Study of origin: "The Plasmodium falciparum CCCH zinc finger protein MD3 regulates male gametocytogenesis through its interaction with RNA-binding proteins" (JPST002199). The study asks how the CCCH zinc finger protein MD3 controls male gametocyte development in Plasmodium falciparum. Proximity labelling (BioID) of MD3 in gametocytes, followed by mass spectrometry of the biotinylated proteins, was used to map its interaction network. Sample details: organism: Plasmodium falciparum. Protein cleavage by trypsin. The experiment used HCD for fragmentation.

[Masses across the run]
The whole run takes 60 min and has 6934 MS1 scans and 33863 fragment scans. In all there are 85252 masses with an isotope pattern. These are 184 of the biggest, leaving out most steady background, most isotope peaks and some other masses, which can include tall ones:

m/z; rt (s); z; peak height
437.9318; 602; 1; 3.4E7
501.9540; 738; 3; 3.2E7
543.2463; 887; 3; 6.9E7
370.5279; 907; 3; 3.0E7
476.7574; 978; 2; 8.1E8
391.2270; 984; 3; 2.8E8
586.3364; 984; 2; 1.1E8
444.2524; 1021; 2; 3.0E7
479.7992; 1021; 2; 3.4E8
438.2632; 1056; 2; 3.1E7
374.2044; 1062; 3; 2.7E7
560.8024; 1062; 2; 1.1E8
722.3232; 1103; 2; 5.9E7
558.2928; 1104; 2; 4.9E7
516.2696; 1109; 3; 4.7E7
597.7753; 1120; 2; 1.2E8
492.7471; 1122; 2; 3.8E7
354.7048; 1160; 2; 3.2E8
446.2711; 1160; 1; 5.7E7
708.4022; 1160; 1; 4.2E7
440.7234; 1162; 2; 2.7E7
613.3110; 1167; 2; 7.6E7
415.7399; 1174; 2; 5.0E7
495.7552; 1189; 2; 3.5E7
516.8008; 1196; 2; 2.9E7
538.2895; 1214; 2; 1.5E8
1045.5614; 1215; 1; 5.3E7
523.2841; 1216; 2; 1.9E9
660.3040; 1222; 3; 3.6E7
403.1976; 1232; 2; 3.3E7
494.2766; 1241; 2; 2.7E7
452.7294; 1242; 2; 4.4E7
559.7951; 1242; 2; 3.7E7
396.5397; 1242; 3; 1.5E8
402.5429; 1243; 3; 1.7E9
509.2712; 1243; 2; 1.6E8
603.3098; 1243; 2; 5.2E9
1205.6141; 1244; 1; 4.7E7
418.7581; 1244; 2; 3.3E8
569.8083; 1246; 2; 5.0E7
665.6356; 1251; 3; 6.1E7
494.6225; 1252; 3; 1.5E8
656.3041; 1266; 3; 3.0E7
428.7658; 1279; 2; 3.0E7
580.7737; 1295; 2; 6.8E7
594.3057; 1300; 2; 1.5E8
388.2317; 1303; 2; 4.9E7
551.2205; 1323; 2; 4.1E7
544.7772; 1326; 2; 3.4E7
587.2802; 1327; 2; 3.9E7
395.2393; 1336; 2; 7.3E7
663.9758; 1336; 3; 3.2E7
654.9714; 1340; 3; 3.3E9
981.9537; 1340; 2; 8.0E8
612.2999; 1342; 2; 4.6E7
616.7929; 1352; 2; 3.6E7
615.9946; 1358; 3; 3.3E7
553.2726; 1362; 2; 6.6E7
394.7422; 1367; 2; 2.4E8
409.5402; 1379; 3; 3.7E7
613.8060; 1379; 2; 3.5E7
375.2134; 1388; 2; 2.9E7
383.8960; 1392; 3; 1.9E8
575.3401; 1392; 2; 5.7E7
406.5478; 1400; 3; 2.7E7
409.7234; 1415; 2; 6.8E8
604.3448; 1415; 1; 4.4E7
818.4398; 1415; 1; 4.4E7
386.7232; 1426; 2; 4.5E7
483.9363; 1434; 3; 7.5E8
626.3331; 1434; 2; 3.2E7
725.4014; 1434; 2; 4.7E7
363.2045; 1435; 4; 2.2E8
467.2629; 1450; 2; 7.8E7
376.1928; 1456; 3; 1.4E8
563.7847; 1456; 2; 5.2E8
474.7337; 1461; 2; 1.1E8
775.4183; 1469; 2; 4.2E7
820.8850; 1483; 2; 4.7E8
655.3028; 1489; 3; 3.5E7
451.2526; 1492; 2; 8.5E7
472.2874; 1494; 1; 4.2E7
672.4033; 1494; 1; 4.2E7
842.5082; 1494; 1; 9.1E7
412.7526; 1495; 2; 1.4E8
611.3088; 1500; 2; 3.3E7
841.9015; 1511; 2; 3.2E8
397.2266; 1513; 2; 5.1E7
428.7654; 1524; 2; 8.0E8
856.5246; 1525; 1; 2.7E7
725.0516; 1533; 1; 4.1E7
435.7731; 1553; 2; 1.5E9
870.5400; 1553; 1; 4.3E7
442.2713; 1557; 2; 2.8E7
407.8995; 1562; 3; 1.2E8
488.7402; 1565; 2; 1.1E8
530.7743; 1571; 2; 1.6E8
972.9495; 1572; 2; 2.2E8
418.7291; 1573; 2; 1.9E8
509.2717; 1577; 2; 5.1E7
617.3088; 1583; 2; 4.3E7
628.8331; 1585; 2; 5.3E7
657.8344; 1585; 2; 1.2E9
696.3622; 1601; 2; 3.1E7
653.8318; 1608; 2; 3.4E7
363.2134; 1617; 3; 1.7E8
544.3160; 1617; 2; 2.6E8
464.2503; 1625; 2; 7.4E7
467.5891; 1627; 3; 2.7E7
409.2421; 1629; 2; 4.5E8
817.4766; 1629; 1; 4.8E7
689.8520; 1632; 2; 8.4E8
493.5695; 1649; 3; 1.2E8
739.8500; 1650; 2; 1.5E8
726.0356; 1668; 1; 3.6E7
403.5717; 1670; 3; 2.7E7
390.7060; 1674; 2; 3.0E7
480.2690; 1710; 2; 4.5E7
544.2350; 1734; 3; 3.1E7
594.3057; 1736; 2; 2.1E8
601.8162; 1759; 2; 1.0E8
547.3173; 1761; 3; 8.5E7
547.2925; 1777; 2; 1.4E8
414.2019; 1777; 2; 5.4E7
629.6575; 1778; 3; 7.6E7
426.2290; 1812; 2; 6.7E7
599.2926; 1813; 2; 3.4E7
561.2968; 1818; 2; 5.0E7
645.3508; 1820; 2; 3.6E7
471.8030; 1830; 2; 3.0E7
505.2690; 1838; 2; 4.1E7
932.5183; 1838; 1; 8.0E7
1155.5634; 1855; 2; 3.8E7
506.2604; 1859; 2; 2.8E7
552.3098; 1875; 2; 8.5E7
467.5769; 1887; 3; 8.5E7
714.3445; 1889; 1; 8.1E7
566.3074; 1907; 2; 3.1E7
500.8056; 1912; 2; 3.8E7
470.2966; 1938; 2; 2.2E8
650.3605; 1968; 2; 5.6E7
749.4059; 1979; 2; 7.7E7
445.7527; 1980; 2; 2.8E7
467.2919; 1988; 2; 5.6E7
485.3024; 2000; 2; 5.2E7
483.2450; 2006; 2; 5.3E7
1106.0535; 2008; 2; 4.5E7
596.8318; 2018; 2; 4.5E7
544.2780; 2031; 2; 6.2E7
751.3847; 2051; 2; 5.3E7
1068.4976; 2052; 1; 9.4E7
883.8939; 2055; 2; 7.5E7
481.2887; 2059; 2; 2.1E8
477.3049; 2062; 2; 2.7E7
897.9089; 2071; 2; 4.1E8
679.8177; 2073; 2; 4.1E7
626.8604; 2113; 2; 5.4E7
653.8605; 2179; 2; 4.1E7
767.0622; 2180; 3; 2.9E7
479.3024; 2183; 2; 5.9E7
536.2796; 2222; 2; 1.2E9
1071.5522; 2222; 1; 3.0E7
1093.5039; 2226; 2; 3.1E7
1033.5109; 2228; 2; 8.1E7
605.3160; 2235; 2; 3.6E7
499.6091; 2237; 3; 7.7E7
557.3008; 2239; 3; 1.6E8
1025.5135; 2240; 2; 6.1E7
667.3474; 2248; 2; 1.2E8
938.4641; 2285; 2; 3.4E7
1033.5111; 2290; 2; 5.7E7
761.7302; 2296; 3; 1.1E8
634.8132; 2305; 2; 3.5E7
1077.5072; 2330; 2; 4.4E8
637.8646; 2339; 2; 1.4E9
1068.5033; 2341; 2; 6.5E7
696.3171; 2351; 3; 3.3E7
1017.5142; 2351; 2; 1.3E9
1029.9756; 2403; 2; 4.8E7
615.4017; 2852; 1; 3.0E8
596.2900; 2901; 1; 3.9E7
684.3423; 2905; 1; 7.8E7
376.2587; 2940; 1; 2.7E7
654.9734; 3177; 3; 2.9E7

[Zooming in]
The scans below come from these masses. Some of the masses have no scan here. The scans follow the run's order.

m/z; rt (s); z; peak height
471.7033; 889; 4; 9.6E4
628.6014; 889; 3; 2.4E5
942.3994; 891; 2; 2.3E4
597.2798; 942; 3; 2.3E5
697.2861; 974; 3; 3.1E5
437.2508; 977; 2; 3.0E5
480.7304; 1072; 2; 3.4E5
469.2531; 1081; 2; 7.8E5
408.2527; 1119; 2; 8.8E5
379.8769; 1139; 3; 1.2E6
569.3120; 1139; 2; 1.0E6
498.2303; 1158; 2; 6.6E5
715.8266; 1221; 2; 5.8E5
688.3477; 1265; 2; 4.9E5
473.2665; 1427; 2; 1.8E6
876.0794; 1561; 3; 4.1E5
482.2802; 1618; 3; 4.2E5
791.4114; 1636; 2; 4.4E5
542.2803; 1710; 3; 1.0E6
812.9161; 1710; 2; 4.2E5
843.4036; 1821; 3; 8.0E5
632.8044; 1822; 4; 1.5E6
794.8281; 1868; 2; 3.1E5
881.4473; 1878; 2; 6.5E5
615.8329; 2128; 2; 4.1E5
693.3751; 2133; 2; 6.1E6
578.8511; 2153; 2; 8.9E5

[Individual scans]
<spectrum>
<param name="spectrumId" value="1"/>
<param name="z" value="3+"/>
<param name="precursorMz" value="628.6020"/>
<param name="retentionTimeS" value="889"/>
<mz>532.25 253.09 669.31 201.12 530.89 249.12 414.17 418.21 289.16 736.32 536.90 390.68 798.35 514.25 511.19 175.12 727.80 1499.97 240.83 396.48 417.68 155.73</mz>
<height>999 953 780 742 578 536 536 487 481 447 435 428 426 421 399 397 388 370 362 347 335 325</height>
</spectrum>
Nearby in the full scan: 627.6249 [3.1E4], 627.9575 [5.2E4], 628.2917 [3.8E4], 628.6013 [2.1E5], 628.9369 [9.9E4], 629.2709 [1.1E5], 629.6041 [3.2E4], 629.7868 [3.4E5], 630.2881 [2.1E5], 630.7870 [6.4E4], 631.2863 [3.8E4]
Best match: EFHDISNENEHNENR
Probability: 99%
Annotated peaks:
ion	m/z
y1	175.12
internal IS	201.12
a2	249.12
internal HD	253.09
y2	289.16
y6-H2O^2	390.68
b3	414.17
y3	418.21
b4-H2O	511.19
y4	532.25
y5	669.31
y6	798.35

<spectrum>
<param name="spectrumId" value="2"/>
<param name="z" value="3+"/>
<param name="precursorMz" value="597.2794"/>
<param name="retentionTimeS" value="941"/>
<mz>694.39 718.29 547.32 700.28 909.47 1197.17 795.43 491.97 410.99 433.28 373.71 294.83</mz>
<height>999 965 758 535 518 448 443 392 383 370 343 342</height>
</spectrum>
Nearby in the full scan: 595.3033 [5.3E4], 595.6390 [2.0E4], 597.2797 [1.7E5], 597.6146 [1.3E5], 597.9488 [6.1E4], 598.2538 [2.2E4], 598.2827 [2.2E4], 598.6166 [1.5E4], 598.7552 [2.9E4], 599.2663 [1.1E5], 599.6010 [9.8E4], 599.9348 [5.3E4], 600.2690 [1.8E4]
Best match: KEEDESYNTFNGTKK
Probability: 90%
Annotated peaks:
ion	m/z
y4	433.28
y5	547.32
y6	694.39
b6-H2O	700.28
b6	718.29
y7	795.43
y8	909.47

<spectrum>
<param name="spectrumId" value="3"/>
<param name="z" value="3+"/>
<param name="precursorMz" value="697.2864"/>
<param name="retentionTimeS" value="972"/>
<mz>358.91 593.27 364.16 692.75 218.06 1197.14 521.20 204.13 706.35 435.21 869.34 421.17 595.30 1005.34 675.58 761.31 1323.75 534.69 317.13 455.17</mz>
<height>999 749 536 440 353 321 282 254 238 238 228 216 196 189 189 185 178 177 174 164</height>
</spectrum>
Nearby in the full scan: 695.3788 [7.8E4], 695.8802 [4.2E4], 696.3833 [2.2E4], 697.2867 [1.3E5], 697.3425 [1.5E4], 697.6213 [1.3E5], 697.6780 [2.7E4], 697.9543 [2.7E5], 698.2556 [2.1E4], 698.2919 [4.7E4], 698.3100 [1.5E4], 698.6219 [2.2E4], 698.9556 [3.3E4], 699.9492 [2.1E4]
Best match: C[Carbamidomethyl]GVHDYHGDNNDLGTAC[Carbamidomethyl]GK
Probability: 99%
Annotated peaks:
ion	m/z
y2	204.13
b2	218.06
b3	317.13
y3	364.16
y4	435.21
b9^2	521.20
y6	593.27
b12^2	692.75
y7	706.35
y14^2	761.31
b7	869.34

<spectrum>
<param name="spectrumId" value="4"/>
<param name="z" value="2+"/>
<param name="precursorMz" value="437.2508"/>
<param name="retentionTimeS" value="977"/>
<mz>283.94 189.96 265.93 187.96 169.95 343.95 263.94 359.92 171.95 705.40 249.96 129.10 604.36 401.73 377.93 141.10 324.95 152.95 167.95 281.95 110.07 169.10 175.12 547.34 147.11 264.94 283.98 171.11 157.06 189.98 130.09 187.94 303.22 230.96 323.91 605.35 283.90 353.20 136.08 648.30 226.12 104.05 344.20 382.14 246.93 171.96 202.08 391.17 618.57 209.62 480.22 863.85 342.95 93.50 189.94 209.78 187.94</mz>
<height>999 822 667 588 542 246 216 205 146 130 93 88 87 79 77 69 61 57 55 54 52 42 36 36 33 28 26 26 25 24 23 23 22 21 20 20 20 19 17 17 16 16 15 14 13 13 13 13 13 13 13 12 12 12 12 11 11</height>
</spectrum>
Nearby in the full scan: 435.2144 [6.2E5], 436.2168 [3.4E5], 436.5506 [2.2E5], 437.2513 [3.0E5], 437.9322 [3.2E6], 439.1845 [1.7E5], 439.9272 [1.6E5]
Best match: APTGPFKR
Probability: 90%
Annotated peaks:
ion	m/z
a2	141.10
b2	169.10
y1	175.12
y2	303.22
y6-H2O^2	344.20
y6^2	353.20
y7^2	401.73
y4	547.34
y5	604.36
y6	705.40

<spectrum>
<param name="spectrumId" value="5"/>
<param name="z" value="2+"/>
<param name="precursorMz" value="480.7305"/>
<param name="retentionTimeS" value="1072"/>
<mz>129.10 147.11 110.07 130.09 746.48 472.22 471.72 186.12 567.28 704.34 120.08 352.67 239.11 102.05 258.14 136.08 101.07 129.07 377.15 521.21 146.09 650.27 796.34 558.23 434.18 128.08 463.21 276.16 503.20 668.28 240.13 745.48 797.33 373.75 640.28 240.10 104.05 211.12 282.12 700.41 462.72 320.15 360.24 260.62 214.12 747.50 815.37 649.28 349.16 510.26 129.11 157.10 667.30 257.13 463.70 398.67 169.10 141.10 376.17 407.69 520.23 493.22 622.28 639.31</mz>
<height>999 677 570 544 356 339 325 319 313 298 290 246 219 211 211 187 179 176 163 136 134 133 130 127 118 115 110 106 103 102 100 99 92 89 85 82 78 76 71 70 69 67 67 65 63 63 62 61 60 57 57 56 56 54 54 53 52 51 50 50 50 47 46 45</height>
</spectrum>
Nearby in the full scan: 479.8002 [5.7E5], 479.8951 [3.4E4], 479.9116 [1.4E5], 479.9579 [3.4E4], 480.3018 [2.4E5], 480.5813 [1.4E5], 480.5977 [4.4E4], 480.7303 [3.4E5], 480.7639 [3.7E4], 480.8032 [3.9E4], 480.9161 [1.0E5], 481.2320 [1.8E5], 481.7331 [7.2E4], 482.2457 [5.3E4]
Best match: QQHGSFEK
Probability: 99%
Annotated peaks:
ion	m/z
a1	101.07
imm(E)	102.05
imm(H)	110.07
imm(F)	120.08
y1-H2O	129.10
y1-NH3	130.09
y1	147.11
b2-H2O	239.11
b2-NH3	240.10
b2	257.13
y2-H2O	258.14
b5-H2O^2	260.62
y2	276.16
internal HGS	282.12
y6^2	352.67
b3-H2O	376.17
b3-NH3	377.15
b7-H2O^2	398.67
y7-H2O^2	407.69
b4-NH3	434.18
p-H2O^2	471.72
p-NH3^2	472.22
y4	510.26
b5-H2O	520.23
b5-NH3	521.21
y5	567.28
b6-H2O	667.30
b6-NH3	668.28
y6	704.34
b7-H2O	796.34
b7-NH3	797.33
y7-NH3	815.37

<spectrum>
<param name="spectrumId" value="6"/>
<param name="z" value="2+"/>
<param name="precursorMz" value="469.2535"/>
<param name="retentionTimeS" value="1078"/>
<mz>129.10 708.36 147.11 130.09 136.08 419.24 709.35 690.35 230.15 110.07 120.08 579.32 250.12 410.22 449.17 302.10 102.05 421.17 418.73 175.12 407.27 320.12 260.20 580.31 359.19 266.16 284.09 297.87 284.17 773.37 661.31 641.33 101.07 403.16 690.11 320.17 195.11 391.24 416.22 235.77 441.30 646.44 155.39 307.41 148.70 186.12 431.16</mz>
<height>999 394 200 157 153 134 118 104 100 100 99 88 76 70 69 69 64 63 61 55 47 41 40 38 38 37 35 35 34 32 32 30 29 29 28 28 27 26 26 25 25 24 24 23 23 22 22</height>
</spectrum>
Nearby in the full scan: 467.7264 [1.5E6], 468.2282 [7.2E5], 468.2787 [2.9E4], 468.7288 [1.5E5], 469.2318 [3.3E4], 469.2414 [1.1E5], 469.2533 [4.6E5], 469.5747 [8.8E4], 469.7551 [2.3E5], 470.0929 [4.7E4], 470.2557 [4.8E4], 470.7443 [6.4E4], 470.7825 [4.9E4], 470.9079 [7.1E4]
Best match: TKEGDFIK
Probability: 99%
Annotated peaks:
ion	m/z
imm(E)	102.05
imm(F)	120.08
y1-H2O	129.10
y1-NH3	130.09
y1	147.11
b2	230.15
y2	260.20
internal EGD-H2O	284.09
internal EGD	302.10
internal GDF	320.12
b3	359.19
y3	407.27
y7-NH3^2	410.22
y7^2	418.73
internal EGDF	449.17
y5	579.32
y6-H2O	690.35
y6	708.36
b7-H2O	773.37

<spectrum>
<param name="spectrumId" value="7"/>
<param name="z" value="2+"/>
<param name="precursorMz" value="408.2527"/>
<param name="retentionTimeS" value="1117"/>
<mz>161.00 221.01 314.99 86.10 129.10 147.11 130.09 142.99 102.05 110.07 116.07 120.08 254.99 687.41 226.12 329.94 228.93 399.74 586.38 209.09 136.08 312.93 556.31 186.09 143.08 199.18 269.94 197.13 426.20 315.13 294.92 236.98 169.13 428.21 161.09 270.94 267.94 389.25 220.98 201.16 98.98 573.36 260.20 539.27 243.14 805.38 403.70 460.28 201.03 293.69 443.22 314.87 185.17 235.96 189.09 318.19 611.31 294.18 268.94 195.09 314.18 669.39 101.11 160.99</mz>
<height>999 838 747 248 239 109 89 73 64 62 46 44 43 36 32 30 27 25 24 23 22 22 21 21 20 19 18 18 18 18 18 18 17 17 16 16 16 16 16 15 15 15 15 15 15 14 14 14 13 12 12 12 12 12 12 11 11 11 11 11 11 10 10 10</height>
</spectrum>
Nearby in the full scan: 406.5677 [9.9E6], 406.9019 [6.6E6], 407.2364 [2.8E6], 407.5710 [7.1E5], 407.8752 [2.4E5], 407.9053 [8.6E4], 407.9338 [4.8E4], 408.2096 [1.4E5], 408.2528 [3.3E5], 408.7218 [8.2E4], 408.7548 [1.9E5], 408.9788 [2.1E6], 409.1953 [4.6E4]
Best match: KNAELIK
Probability: 75%
Other contenders: anything else - 25%
Annotated peaks:
ion	m/z
imm(L/I)	86.10
a1	101.11
imm(E)	102.05
y1-H2O	129.10
y1-NH3	130.09
y1	147.11
b2-NH3	226.12
b2	243.14
y2	260.20
b3	314.18
p-NH3^2	399.74
b4-NH3	426.20
b4	443.22
b5-NH3	539.27
b5	556.31
y5	573.36
b6	669.39
y6	687.41

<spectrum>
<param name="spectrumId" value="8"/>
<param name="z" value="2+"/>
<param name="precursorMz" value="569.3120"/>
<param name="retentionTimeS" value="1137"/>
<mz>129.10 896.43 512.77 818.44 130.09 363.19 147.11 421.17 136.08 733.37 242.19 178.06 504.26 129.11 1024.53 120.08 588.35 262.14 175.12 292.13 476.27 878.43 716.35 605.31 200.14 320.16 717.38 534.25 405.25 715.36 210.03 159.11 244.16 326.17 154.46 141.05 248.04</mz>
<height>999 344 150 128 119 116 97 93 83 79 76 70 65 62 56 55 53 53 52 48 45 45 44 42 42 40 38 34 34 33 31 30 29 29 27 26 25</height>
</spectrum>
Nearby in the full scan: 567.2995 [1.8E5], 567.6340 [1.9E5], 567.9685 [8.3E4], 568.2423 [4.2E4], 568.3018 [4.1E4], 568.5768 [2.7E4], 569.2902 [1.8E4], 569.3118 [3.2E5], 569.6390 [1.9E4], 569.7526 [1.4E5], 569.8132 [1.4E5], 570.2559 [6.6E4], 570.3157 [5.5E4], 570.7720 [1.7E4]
Best match: IKYQEITDK
Probability: 99%
Annotated peaks:
ion	m/z
y1-H2O	129.10
y1-NH3	130.09
imm(Y)	136.08
y1	147.11
b2	242.19
y2	262.14
internal YQ	292.13
y3	363.19
b3	405.25
internal YQE	421.17
y4	476.27
y8-NH3^2	504.26
y8^2	512.77
y5	605.31
y6-H2O	715.36
y6-NH3	716.35
y6	733.37
y7-H2O	878.43
y7	896.43
y8	1024.53

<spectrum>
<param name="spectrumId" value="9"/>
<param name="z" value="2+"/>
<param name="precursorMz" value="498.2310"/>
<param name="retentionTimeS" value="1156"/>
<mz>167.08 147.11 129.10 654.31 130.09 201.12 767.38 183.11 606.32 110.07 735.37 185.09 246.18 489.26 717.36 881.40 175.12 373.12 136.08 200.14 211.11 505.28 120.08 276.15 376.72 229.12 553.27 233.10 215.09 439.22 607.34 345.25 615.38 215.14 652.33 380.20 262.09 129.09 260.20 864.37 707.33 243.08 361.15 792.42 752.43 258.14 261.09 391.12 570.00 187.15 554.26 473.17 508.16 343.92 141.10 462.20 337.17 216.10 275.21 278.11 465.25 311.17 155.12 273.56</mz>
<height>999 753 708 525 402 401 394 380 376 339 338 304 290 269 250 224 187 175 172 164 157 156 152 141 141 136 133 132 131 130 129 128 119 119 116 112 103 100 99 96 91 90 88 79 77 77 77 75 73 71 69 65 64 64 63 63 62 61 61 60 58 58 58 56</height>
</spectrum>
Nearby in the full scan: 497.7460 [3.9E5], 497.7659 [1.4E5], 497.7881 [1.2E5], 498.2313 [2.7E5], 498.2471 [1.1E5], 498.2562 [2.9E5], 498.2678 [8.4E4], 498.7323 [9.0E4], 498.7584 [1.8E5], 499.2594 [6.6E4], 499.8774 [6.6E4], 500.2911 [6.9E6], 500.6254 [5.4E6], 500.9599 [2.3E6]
Best match: EMETC[Carbamidomethyl]VVK
Probability: 99%
Annotated peaks:
ion	m/z
y1-H2O	129.10
y1-NH3	130.09
y1	147.11
a2	233.10
b2-H2O	243.08
y2	246.18
b2	261.09
y3	345.25
internal TC[Carbamidomethyl]V	361.15
b4-H2O	473.17
y4	505.28
y5	606.32
y6-H2O	717.36
y6	735.37

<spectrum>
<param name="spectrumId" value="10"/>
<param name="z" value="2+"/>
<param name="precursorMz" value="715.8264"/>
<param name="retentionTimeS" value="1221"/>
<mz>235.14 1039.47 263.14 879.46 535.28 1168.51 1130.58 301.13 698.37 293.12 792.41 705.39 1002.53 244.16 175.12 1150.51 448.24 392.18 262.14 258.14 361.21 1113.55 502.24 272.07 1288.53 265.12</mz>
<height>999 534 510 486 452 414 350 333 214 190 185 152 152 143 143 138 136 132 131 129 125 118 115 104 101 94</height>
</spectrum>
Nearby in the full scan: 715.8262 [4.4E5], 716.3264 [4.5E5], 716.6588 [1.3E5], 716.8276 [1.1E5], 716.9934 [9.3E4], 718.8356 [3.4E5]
Best match: VYEC[Carbamidomethyl]SSGISSVDK
Probability: 99%
Annotated peaks:
ion	m/z
a2	235.14
internal SGI	258.14
y2	262.14
b2	263.14
internal YE-CO	265.12
internal YE	293.12
y3	361.21
b3	392.18
y4	448.24
y5	535.28
y7	705.39
y8	792.41
y9	879.46
y10	1039.47
y11-H2O	1150.51
y11	1168.51

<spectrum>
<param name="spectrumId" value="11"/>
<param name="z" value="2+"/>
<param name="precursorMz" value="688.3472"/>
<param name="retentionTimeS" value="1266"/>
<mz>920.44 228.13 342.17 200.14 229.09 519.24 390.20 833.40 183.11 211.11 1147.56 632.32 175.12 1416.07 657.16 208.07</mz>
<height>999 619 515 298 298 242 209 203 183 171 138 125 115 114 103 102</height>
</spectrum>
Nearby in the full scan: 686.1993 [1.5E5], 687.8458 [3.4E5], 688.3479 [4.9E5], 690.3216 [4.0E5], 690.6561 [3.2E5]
Best match: INNISSNIENEK picked at isotope +1
Probability: 99%
Annotated peaks:
ion	m/z
a2	200.14
b2-NH3	211.11
b2	228.13
internal NN	229.09
b3	342.17
y3	390.20
y4	519.24
y5	632.32
y7	833.40
y8	920.44
y10	1147.56

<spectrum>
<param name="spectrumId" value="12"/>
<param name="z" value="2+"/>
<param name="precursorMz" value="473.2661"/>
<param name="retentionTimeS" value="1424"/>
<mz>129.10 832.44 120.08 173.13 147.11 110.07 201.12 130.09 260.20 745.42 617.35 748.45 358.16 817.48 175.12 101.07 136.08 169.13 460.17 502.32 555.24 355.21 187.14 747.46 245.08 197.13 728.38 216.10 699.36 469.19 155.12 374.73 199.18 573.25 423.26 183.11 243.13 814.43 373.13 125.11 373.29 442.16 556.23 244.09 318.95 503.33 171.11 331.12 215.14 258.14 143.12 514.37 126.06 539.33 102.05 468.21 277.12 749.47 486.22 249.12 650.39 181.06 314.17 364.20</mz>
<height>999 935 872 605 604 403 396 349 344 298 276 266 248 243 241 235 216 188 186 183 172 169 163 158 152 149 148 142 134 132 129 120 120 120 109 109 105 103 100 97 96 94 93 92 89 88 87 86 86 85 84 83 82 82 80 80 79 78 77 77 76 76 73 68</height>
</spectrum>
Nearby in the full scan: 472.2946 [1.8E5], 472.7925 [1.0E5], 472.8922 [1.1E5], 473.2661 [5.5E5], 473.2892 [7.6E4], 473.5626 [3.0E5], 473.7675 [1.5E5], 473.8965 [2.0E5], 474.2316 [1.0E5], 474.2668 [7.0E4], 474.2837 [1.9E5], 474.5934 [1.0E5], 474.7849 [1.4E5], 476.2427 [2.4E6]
Best match: LSQDELIK
Probability: 99%
Annotated peaks:
ion	m/z
imm(Q)	101.07
imm(E)	102.05
y1-H2O	129.10
y1-NH3	130.09
y1	147.11
a2	173.13
b2-H2O	183.11
b2	201.12
y2	260.20
internal SQD	331.12
internal DEL	358.16
y6-H2O^2	364.20
internal QDE	373.13
y3	373.29
internal SQDE	460.17
internal QDEL	486.22
y4	502.32
b5-H2O	555.24
b5	573.25
y5	617.35
y6-NH3	728.38
y7-H2O	814.43
y7	832.44

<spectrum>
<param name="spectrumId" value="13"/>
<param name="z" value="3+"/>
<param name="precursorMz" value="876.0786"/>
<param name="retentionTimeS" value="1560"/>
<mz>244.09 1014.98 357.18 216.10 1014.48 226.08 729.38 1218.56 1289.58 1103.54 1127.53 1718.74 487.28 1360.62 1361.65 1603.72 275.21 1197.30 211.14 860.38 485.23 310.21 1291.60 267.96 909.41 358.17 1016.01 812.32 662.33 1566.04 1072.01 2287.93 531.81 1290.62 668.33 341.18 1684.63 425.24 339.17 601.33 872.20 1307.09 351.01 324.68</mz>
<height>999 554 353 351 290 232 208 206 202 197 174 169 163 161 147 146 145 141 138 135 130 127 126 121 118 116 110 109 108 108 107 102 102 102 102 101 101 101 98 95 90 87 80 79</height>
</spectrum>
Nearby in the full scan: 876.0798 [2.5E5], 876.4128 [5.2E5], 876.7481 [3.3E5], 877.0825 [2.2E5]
Best match: NEIQNPLVDNEAADSTADQNPDKK
Probability: 99%
Annotated peaks:
ion	m/z
internal PL	211.14
a2	216.10
b2-H2O	226.08
b2	244.09
y2	275.21
internal PLV	310.21
b3-H2O	339.17
internal PDK	341.18
b3	357.18
internal PLVD	425.24
b4	485.23
y4	487.28
y5	601.33
internal PLVDNE	668.33
y6	729.38
y17^2	909.41
y19^2	1014.48
y19^2+i	1014.98
y10	1103.54
y11	1218.56
y12	1289.58
y13	1360.62
y15	1603.72
y16	1718.74

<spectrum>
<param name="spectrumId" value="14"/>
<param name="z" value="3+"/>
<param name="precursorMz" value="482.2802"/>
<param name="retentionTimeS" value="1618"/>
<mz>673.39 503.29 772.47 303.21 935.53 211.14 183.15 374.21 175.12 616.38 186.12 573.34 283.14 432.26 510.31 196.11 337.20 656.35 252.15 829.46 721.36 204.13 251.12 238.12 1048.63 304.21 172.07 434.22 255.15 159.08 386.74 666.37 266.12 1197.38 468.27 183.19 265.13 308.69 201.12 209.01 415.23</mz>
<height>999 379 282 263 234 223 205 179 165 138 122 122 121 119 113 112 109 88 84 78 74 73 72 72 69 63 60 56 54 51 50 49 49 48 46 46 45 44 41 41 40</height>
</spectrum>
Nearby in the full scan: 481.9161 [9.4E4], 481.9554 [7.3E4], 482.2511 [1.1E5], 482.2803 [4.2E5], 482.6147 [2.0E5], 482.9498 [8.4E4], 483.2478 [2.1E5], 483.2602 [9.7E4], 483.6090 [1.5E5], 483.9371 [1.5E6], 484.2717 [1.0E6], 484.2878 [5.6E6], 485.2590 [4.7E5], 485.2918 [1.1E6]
Best match: NGKPLYVGLAEKR
Probability: 99%
Annotated peaks:
ion	m/z
b2	172.07
y1	175.12
internal PL-CO	183.15
internal GK	186.12
internal PL	211.14
y4^2	252.15
b3-NH3	283.14
y2	303.21
y5^2	308.69
y6^2	337.20
internal PLY	374.21
y7^2	386.74
b8^2	415.23
y3	432.26
y8^2	468.27
y4	503.29
b5	510.31
y10^2	573.34
y5	616.38
b6-NH3	656.35
y6	673.39
y7	772.47
b8	829.46
y8	935.53
y9	1048.63

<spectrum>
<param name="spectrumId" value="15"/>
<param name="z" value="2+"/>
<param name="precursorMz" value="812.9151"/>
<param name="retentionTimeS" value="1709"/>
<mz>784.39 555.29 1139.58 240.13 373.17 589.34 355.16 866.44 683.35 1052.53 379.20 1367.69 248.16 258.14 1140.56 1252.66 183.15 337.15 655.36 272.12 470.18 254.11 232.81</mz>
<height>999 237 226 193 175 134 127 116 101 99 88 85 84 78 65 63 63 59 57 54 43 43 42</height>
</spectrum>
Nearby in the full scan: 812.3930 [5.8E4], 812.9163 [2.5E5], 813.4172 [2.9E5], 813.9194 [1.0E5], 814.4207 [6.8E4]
Best match: EKDISSVYNPIMTK
Probability: 99%
Annotated peaks:
ion	m/z
b2-H2O	240.13
y2	248.16
b2	258.14
b3-H2O	355.16
b3	373.17
y3	379.20
y5	589.34
y7	866.44
y9	1052.53
y10	1139.58
y11	1252.66
y12	1367.69

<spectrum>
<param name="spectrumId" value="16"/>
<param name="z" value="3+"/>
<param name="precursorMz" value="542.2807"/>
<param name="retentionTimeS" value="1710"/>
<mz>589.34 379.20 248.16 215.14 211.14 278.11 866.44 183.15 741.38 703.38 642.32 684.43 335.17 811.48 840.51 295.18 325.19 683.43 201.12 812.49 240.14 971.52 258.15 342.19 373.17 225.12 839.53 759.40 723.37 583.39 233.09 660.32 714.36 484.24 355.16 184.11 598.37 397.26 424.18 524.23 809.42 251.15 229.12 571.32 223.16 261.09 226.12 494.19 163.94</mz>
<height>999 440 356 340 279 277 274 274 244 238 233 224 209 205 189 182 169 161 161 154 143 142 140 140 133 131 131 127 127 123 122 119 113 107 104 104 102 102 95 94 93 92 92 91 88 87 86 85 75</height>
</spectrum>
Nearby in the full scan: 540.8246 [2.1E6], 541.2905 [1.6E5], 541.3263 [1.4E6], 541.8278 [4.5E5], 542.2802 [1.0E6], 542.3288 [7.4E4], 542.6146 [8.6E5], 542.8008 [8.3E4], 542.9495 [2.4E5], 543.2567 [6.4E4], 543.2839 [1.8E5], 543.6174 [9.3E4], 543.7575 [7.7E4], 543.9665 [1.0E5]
The same neutral mass as scan 15, in a different charge state and at about the same time. Recurring here: scan 15's b2, b3, y2, y3, y5 and y7.
Best match: EKDISSVYNPIMTK
Probability: 99%
Annotated peaks:
ion	m/z
internal PI-CO	183.15
internal IS	201.12
internal PI	211.14
internal MT	233.09
b2-H2O	240.14
y2	248.16
b2	258.15
internal YN	278.11
y5^2	295.18
internal NPI	325.19
internal PIM	342.19
b3-H2O	355.16
b3	373.17
y3	379.20
y5-H2O	571.32
y5	589.34
b6-H2O	642.32
b6	660.32
y6	703.38
b7-H2O	741.38
b7	759.40
y7	866.44

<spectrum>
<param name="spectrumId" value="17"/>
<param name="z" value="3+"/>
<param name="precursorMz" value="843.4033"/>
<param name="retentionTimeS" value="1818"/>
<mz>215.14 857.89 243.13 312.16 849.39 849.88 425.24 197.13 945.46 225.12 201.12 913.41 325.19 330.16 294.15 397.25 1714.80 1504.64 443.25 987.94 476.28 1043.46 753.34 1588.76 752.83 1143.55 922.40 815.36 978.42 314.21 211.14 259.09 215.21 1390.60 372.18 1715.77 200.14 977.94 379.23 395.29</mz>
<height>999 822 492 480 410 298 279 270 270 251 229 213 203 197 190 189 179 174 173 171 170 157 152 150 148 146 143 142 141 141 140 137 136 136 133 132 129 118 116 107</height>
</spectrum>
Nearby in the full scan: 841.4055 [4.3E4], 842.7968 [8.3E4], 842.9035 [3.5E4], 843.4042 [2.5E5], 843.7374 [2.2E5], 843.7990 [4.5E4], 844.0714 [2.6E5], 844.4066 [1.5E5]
Best match: EISLLEEPLNENSDSHNMSNKK
Probability: 90%
Annotated peaks:
ion	m/z
internal IS	201.12
internal PL	211.14
a2	215.14
b2-H2O	225.12
b2	243.13
internal EE	259.09
b3-H2O	312.16
internal ISL	314.21
b3	330.16
internal LEE	372.18
b4-H2O	425.24
b4	443.25
y4	476.28
y13^2	752.83
y15-NH3^2	849.39
y15^2	857.89
y16-H2O^2	913.41
y16^2	922.40
y8	945.46
y17-H2O^2	977.94
y17-NH3^2	978.42
y18^2	1043.46
y20^2	1143.55
y12	1390.60
y13	1504.64
y15	1714.80

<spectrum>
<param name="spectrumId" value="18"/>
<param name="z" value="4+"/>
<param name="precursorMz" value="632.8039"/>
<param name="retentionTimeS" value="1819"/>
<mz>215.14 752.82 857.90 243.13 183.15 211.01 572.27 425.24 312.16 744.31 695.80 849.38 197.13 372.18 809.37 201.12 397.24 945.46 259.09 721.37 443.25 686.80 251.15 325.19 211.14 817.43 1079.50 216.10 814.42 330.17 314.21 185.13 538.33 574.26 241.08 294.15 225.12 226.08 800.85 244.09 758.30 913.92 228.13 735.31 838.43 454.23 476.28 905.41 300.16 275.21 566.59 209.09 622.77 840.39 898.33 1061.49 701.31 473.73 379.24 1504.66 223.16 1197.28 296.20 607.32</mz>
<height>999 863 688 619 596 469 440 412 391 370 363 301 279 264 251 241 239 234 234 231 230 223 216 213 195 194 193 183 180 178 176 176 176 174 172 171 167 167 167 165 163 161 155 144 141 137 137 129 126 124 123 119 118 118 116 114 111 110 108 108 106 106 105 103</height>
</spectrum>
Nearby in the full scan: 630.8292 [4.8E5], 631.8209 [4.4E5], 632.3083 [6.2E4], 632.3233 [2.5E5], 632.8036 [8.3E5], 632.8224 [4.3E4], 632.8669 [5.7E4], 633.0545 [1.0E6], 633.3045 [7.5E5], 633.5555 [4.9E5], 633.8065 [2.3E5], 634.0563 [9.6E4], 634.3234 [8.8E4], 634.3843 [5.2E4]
The same neutral mass as scan 17, in a different charge state and at about the same time. Recurring here: scan 17's b2, b3, b4, y4, y8, y13, y13^2 and y15^2.
Best match: EISLLEEPLNENSDSHNMSNKK
Probability: 99%
Annotated peaks:
ion	m/z
internal PL-CO	183.15
internal IS	201.12
internal PL	211.14
a2	215.14
internal NE-CO	216.10
b2-H2O	225.12
internal NE-H2O	226.08
internal LN	228.13
internal EE-H2O	241.08
b2	243.13
internal NE	244.09
internal EE	259.09
y2	275.21
internal ISL-H2O	296.20
b3-H2O	312.16
internal ISL	314.21
internal PLN	325.19
b3	330.17
internal LEE	372.18
b4-H2O	425.24
b4	443.25
internal EPLN	454.23
y4	476.28
b5-H2O	538.33
y15^3	572.27
y10^2	574.26
y5	607.32
y11-NH3^2	622.77
y12-H2O^2	686.80
y12^2	695.80
y6	721.37
y13-NH3^2	744.31
y13^2	752.82
y14-NH3^2	800.85
y14^2	809.37
b7	814.42
y15-NH3^2	849.38
y15^2	857.90
y8	945.46
b19-H2O^2	1061.49
y13	1504.66

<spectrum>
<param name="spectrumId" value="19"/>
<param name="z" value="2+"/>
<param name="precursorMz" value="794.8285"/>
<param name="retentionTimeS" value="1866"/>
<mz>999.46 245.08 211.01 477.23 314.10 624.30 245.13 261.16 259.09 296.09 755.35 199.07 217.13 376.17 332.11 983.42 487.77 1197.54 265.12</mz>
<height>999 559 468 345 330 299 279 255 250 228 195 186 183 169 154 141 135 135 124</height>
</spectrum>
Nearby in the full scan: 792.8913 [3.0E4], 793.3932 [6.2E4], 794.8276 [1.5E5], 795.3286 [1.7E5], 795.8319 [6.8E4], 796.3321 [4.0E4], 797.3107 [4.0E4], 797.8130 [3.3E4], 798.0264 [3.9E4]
Best match: ESDEEPFMFSENK
Probability: 99%
Annotated peaks:
ion	m/z
b2-H2O	199.07
internal PF-CO	217.13
internal DE	245.08
internal PF	245.13
internal EE	259.09
y2	261.16
b3-H2O	314.10
b3	332.11
internal PFM	376.17
y4	477.23
y5	624.30
y6	755.35
y8	999.46

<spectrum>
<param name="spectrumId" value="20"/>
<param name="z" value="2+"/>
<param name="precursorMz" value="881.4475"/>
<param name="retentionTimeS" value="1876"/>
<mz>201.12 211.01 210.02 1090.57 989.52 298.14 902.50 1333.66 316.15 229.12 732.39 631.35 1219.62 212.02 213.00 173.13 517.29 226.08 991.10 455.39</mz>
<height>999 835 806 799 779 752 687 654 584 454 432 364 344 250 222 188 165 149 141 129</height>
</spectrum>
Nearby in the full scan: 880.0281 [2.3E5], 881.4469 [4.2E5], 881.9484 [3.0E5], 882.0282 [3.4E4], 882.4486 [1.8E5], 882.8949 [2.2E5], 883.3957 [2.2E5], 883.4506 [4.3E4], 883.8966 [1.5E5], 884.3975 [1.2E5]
Best match: DLSLNETSGLTNEQLK
Probability: 99%
Annotated peaks:
ion	m/z
a2	201.12
b2	229.12
b3-H2O	298.14
b3	316.15
y4	517.29
y5	631.35
y6	732.39
y8	902.50
y9	989.52
y10	1090.57
y11	1219.62
y12	1333.66

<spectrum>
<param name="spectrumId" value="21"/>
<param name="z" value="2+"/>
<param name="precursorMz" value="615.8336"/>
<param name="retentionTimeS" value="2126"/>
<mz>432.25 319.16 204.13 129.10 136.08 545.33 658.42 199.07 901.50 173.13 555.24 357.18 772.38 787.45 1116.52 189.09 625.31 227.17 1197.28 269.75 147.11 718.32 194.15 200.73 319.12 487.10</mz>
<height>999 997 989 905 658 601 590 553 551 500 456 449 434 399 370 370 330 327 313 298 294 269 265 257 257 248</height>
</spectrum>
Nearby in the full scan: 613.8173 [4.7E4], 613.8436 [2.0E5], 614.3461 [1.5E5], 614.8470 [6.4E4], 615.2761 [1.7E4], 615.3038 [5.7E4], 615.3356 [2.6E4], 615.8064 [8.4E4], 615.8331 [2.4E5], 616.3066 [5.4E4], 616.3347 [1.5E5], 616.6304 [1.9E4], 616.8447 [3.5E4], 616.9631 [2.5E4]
Best match: ESLNELILDGK
Probability: 99%
Annotated peaks:
ion	m/z
y1-H2O	129.10
y1	147.11
a2	189.09
b2-H2O	199.07
y2	204.13
internal LI	227.17
y3	319.16
internal LNE	357.18
y4	432.25
y5	545.33
b5-H2O	555.24
y6	658.42
y7	787.45
y8	901.50

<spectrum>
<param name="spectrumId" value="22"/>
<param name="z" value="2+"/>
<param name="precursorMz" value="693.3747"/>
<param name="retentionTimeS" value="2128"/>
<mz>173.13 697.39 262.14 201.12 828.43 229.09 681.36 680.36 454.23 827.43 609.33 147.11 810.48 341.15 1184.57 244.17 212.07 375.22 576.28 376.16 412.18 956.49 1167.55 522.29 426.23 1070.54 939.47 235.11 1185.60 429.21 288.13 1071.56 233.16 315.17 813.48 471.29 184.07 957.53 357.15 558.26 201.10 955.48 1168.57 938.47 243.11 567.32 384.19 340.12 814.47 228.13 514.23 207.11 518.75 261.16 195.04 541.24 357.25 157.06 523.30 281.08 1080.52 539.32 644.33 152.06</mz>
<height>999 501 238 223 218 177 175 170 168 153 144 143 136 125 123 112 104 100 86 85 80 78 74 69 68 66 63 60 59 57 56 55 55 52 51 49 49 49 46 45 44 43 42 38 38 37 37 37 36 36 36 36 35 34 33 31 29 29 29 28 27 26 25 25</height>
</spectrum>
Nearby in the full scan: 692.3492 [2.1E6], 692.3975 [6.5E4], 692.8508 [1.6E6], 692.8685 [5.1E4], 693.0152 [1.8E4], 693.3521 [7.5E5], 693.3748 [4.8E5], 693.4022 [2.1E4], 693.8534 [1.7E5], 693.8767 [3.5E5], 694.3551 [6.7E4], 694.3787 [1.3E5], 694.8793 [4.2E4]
Best match: SINNFIPENLPK
Probability: 99%
Annotated peaks:
ion	m/z
y1	147.11
a2	173.13
b2	201.12
internal IN	228.13
internal NN	229.09
internal FI-CO	233.16
y2	244.17
internal FI	261.16
b3	315.17
internal PEN	341.15
y3	357.25
internal NNF	376.16
b4-NH3	412.18
b4	429.21
internal IPEN	454.23
y4	471.29
b5-H2O	558.26
b5	576.28
y6-NH3	680.36
y6	697.39
y7	810.48
y8	957.53

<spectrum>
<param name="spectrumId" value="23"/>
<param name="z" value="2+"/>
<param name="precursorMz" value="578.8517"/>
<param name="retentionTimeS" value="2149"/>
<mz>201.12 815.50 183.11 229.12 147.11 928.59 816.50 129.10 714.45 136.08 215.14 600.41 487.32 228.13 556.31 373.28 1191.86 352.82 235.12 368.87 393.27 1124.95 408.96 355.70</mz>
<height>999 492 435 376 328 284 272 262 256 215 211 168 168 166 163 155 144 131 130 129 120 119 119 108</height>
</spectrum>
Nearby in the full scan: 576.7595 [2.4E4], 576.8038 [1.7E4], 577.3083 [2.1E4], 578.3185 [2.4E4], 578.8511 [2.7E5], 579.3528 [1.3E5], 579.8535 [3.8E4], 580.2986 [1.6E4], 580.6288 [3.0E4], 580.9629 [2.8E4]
Best match: EVITNLNLLK
Probability: 99%
Annotated peaks:
ion	m/z
y1-H2O	129.10
y1	147.11
a2	201.12
internal IT	215.14
internal NL	228.13
b2	229.12
y3	373.28
y4	487.32
y5	600.41
y6	714.45
y7	815.50
y8	928.59

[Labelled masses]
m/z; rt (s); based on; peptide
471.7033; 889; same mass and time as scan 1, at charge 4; EFHDISNENEHNENR
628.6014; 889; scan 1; EFHDISNENEHNENR
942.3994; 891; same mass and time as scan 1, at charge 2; EFHDISNENEHNENR
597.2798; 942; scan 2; KEEDESYNTFNGTKK
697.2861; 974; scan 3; C[Carbamidomethyl]GVHDYHGDNNDLGTAC[Carbamidomethyl]GK
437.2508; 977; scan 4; APTGPFKR
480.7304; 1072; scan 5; QQHGSFEK
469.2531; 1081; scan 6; TKEGDFIK
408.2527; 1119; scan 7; KNAELIK (uncertain)
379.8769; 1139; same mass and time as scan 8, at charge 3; IKYQEITDK
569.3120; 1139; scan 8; IKYQEITDK
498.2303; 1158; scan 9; EMETC[Carbamidomethyl]VVK
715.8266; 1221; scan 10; VYEC[Carbamidomethyl]SSGISSVDK
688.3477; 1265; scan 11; INNISSNIENEK picked at isotope +1
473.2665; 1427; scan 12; LSQDELIK
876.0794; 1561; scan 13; NEIQNPLVDNEAADSTADQNPDKK
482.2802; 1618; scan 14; NGKPLYVGLAEKR
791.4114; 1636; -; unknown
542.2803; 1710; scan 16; EKDISSVYNPIMTK
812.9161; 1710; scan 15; EKDISSVYNPIMTK
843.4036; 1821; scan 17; EISLLEEPLNENSDSHNMSNKK
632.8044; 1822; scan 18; EISLLEEPLNENSDSHNMSNKK
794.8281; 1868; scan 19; ESDEEPFMFSENK
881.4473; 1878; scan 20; DLSLNETSGLTNEQLK
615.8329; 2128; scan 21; ESLNELILDGK
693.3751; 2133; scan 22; SINNFIPENLPK
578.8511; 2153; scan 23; EVITNLNLLK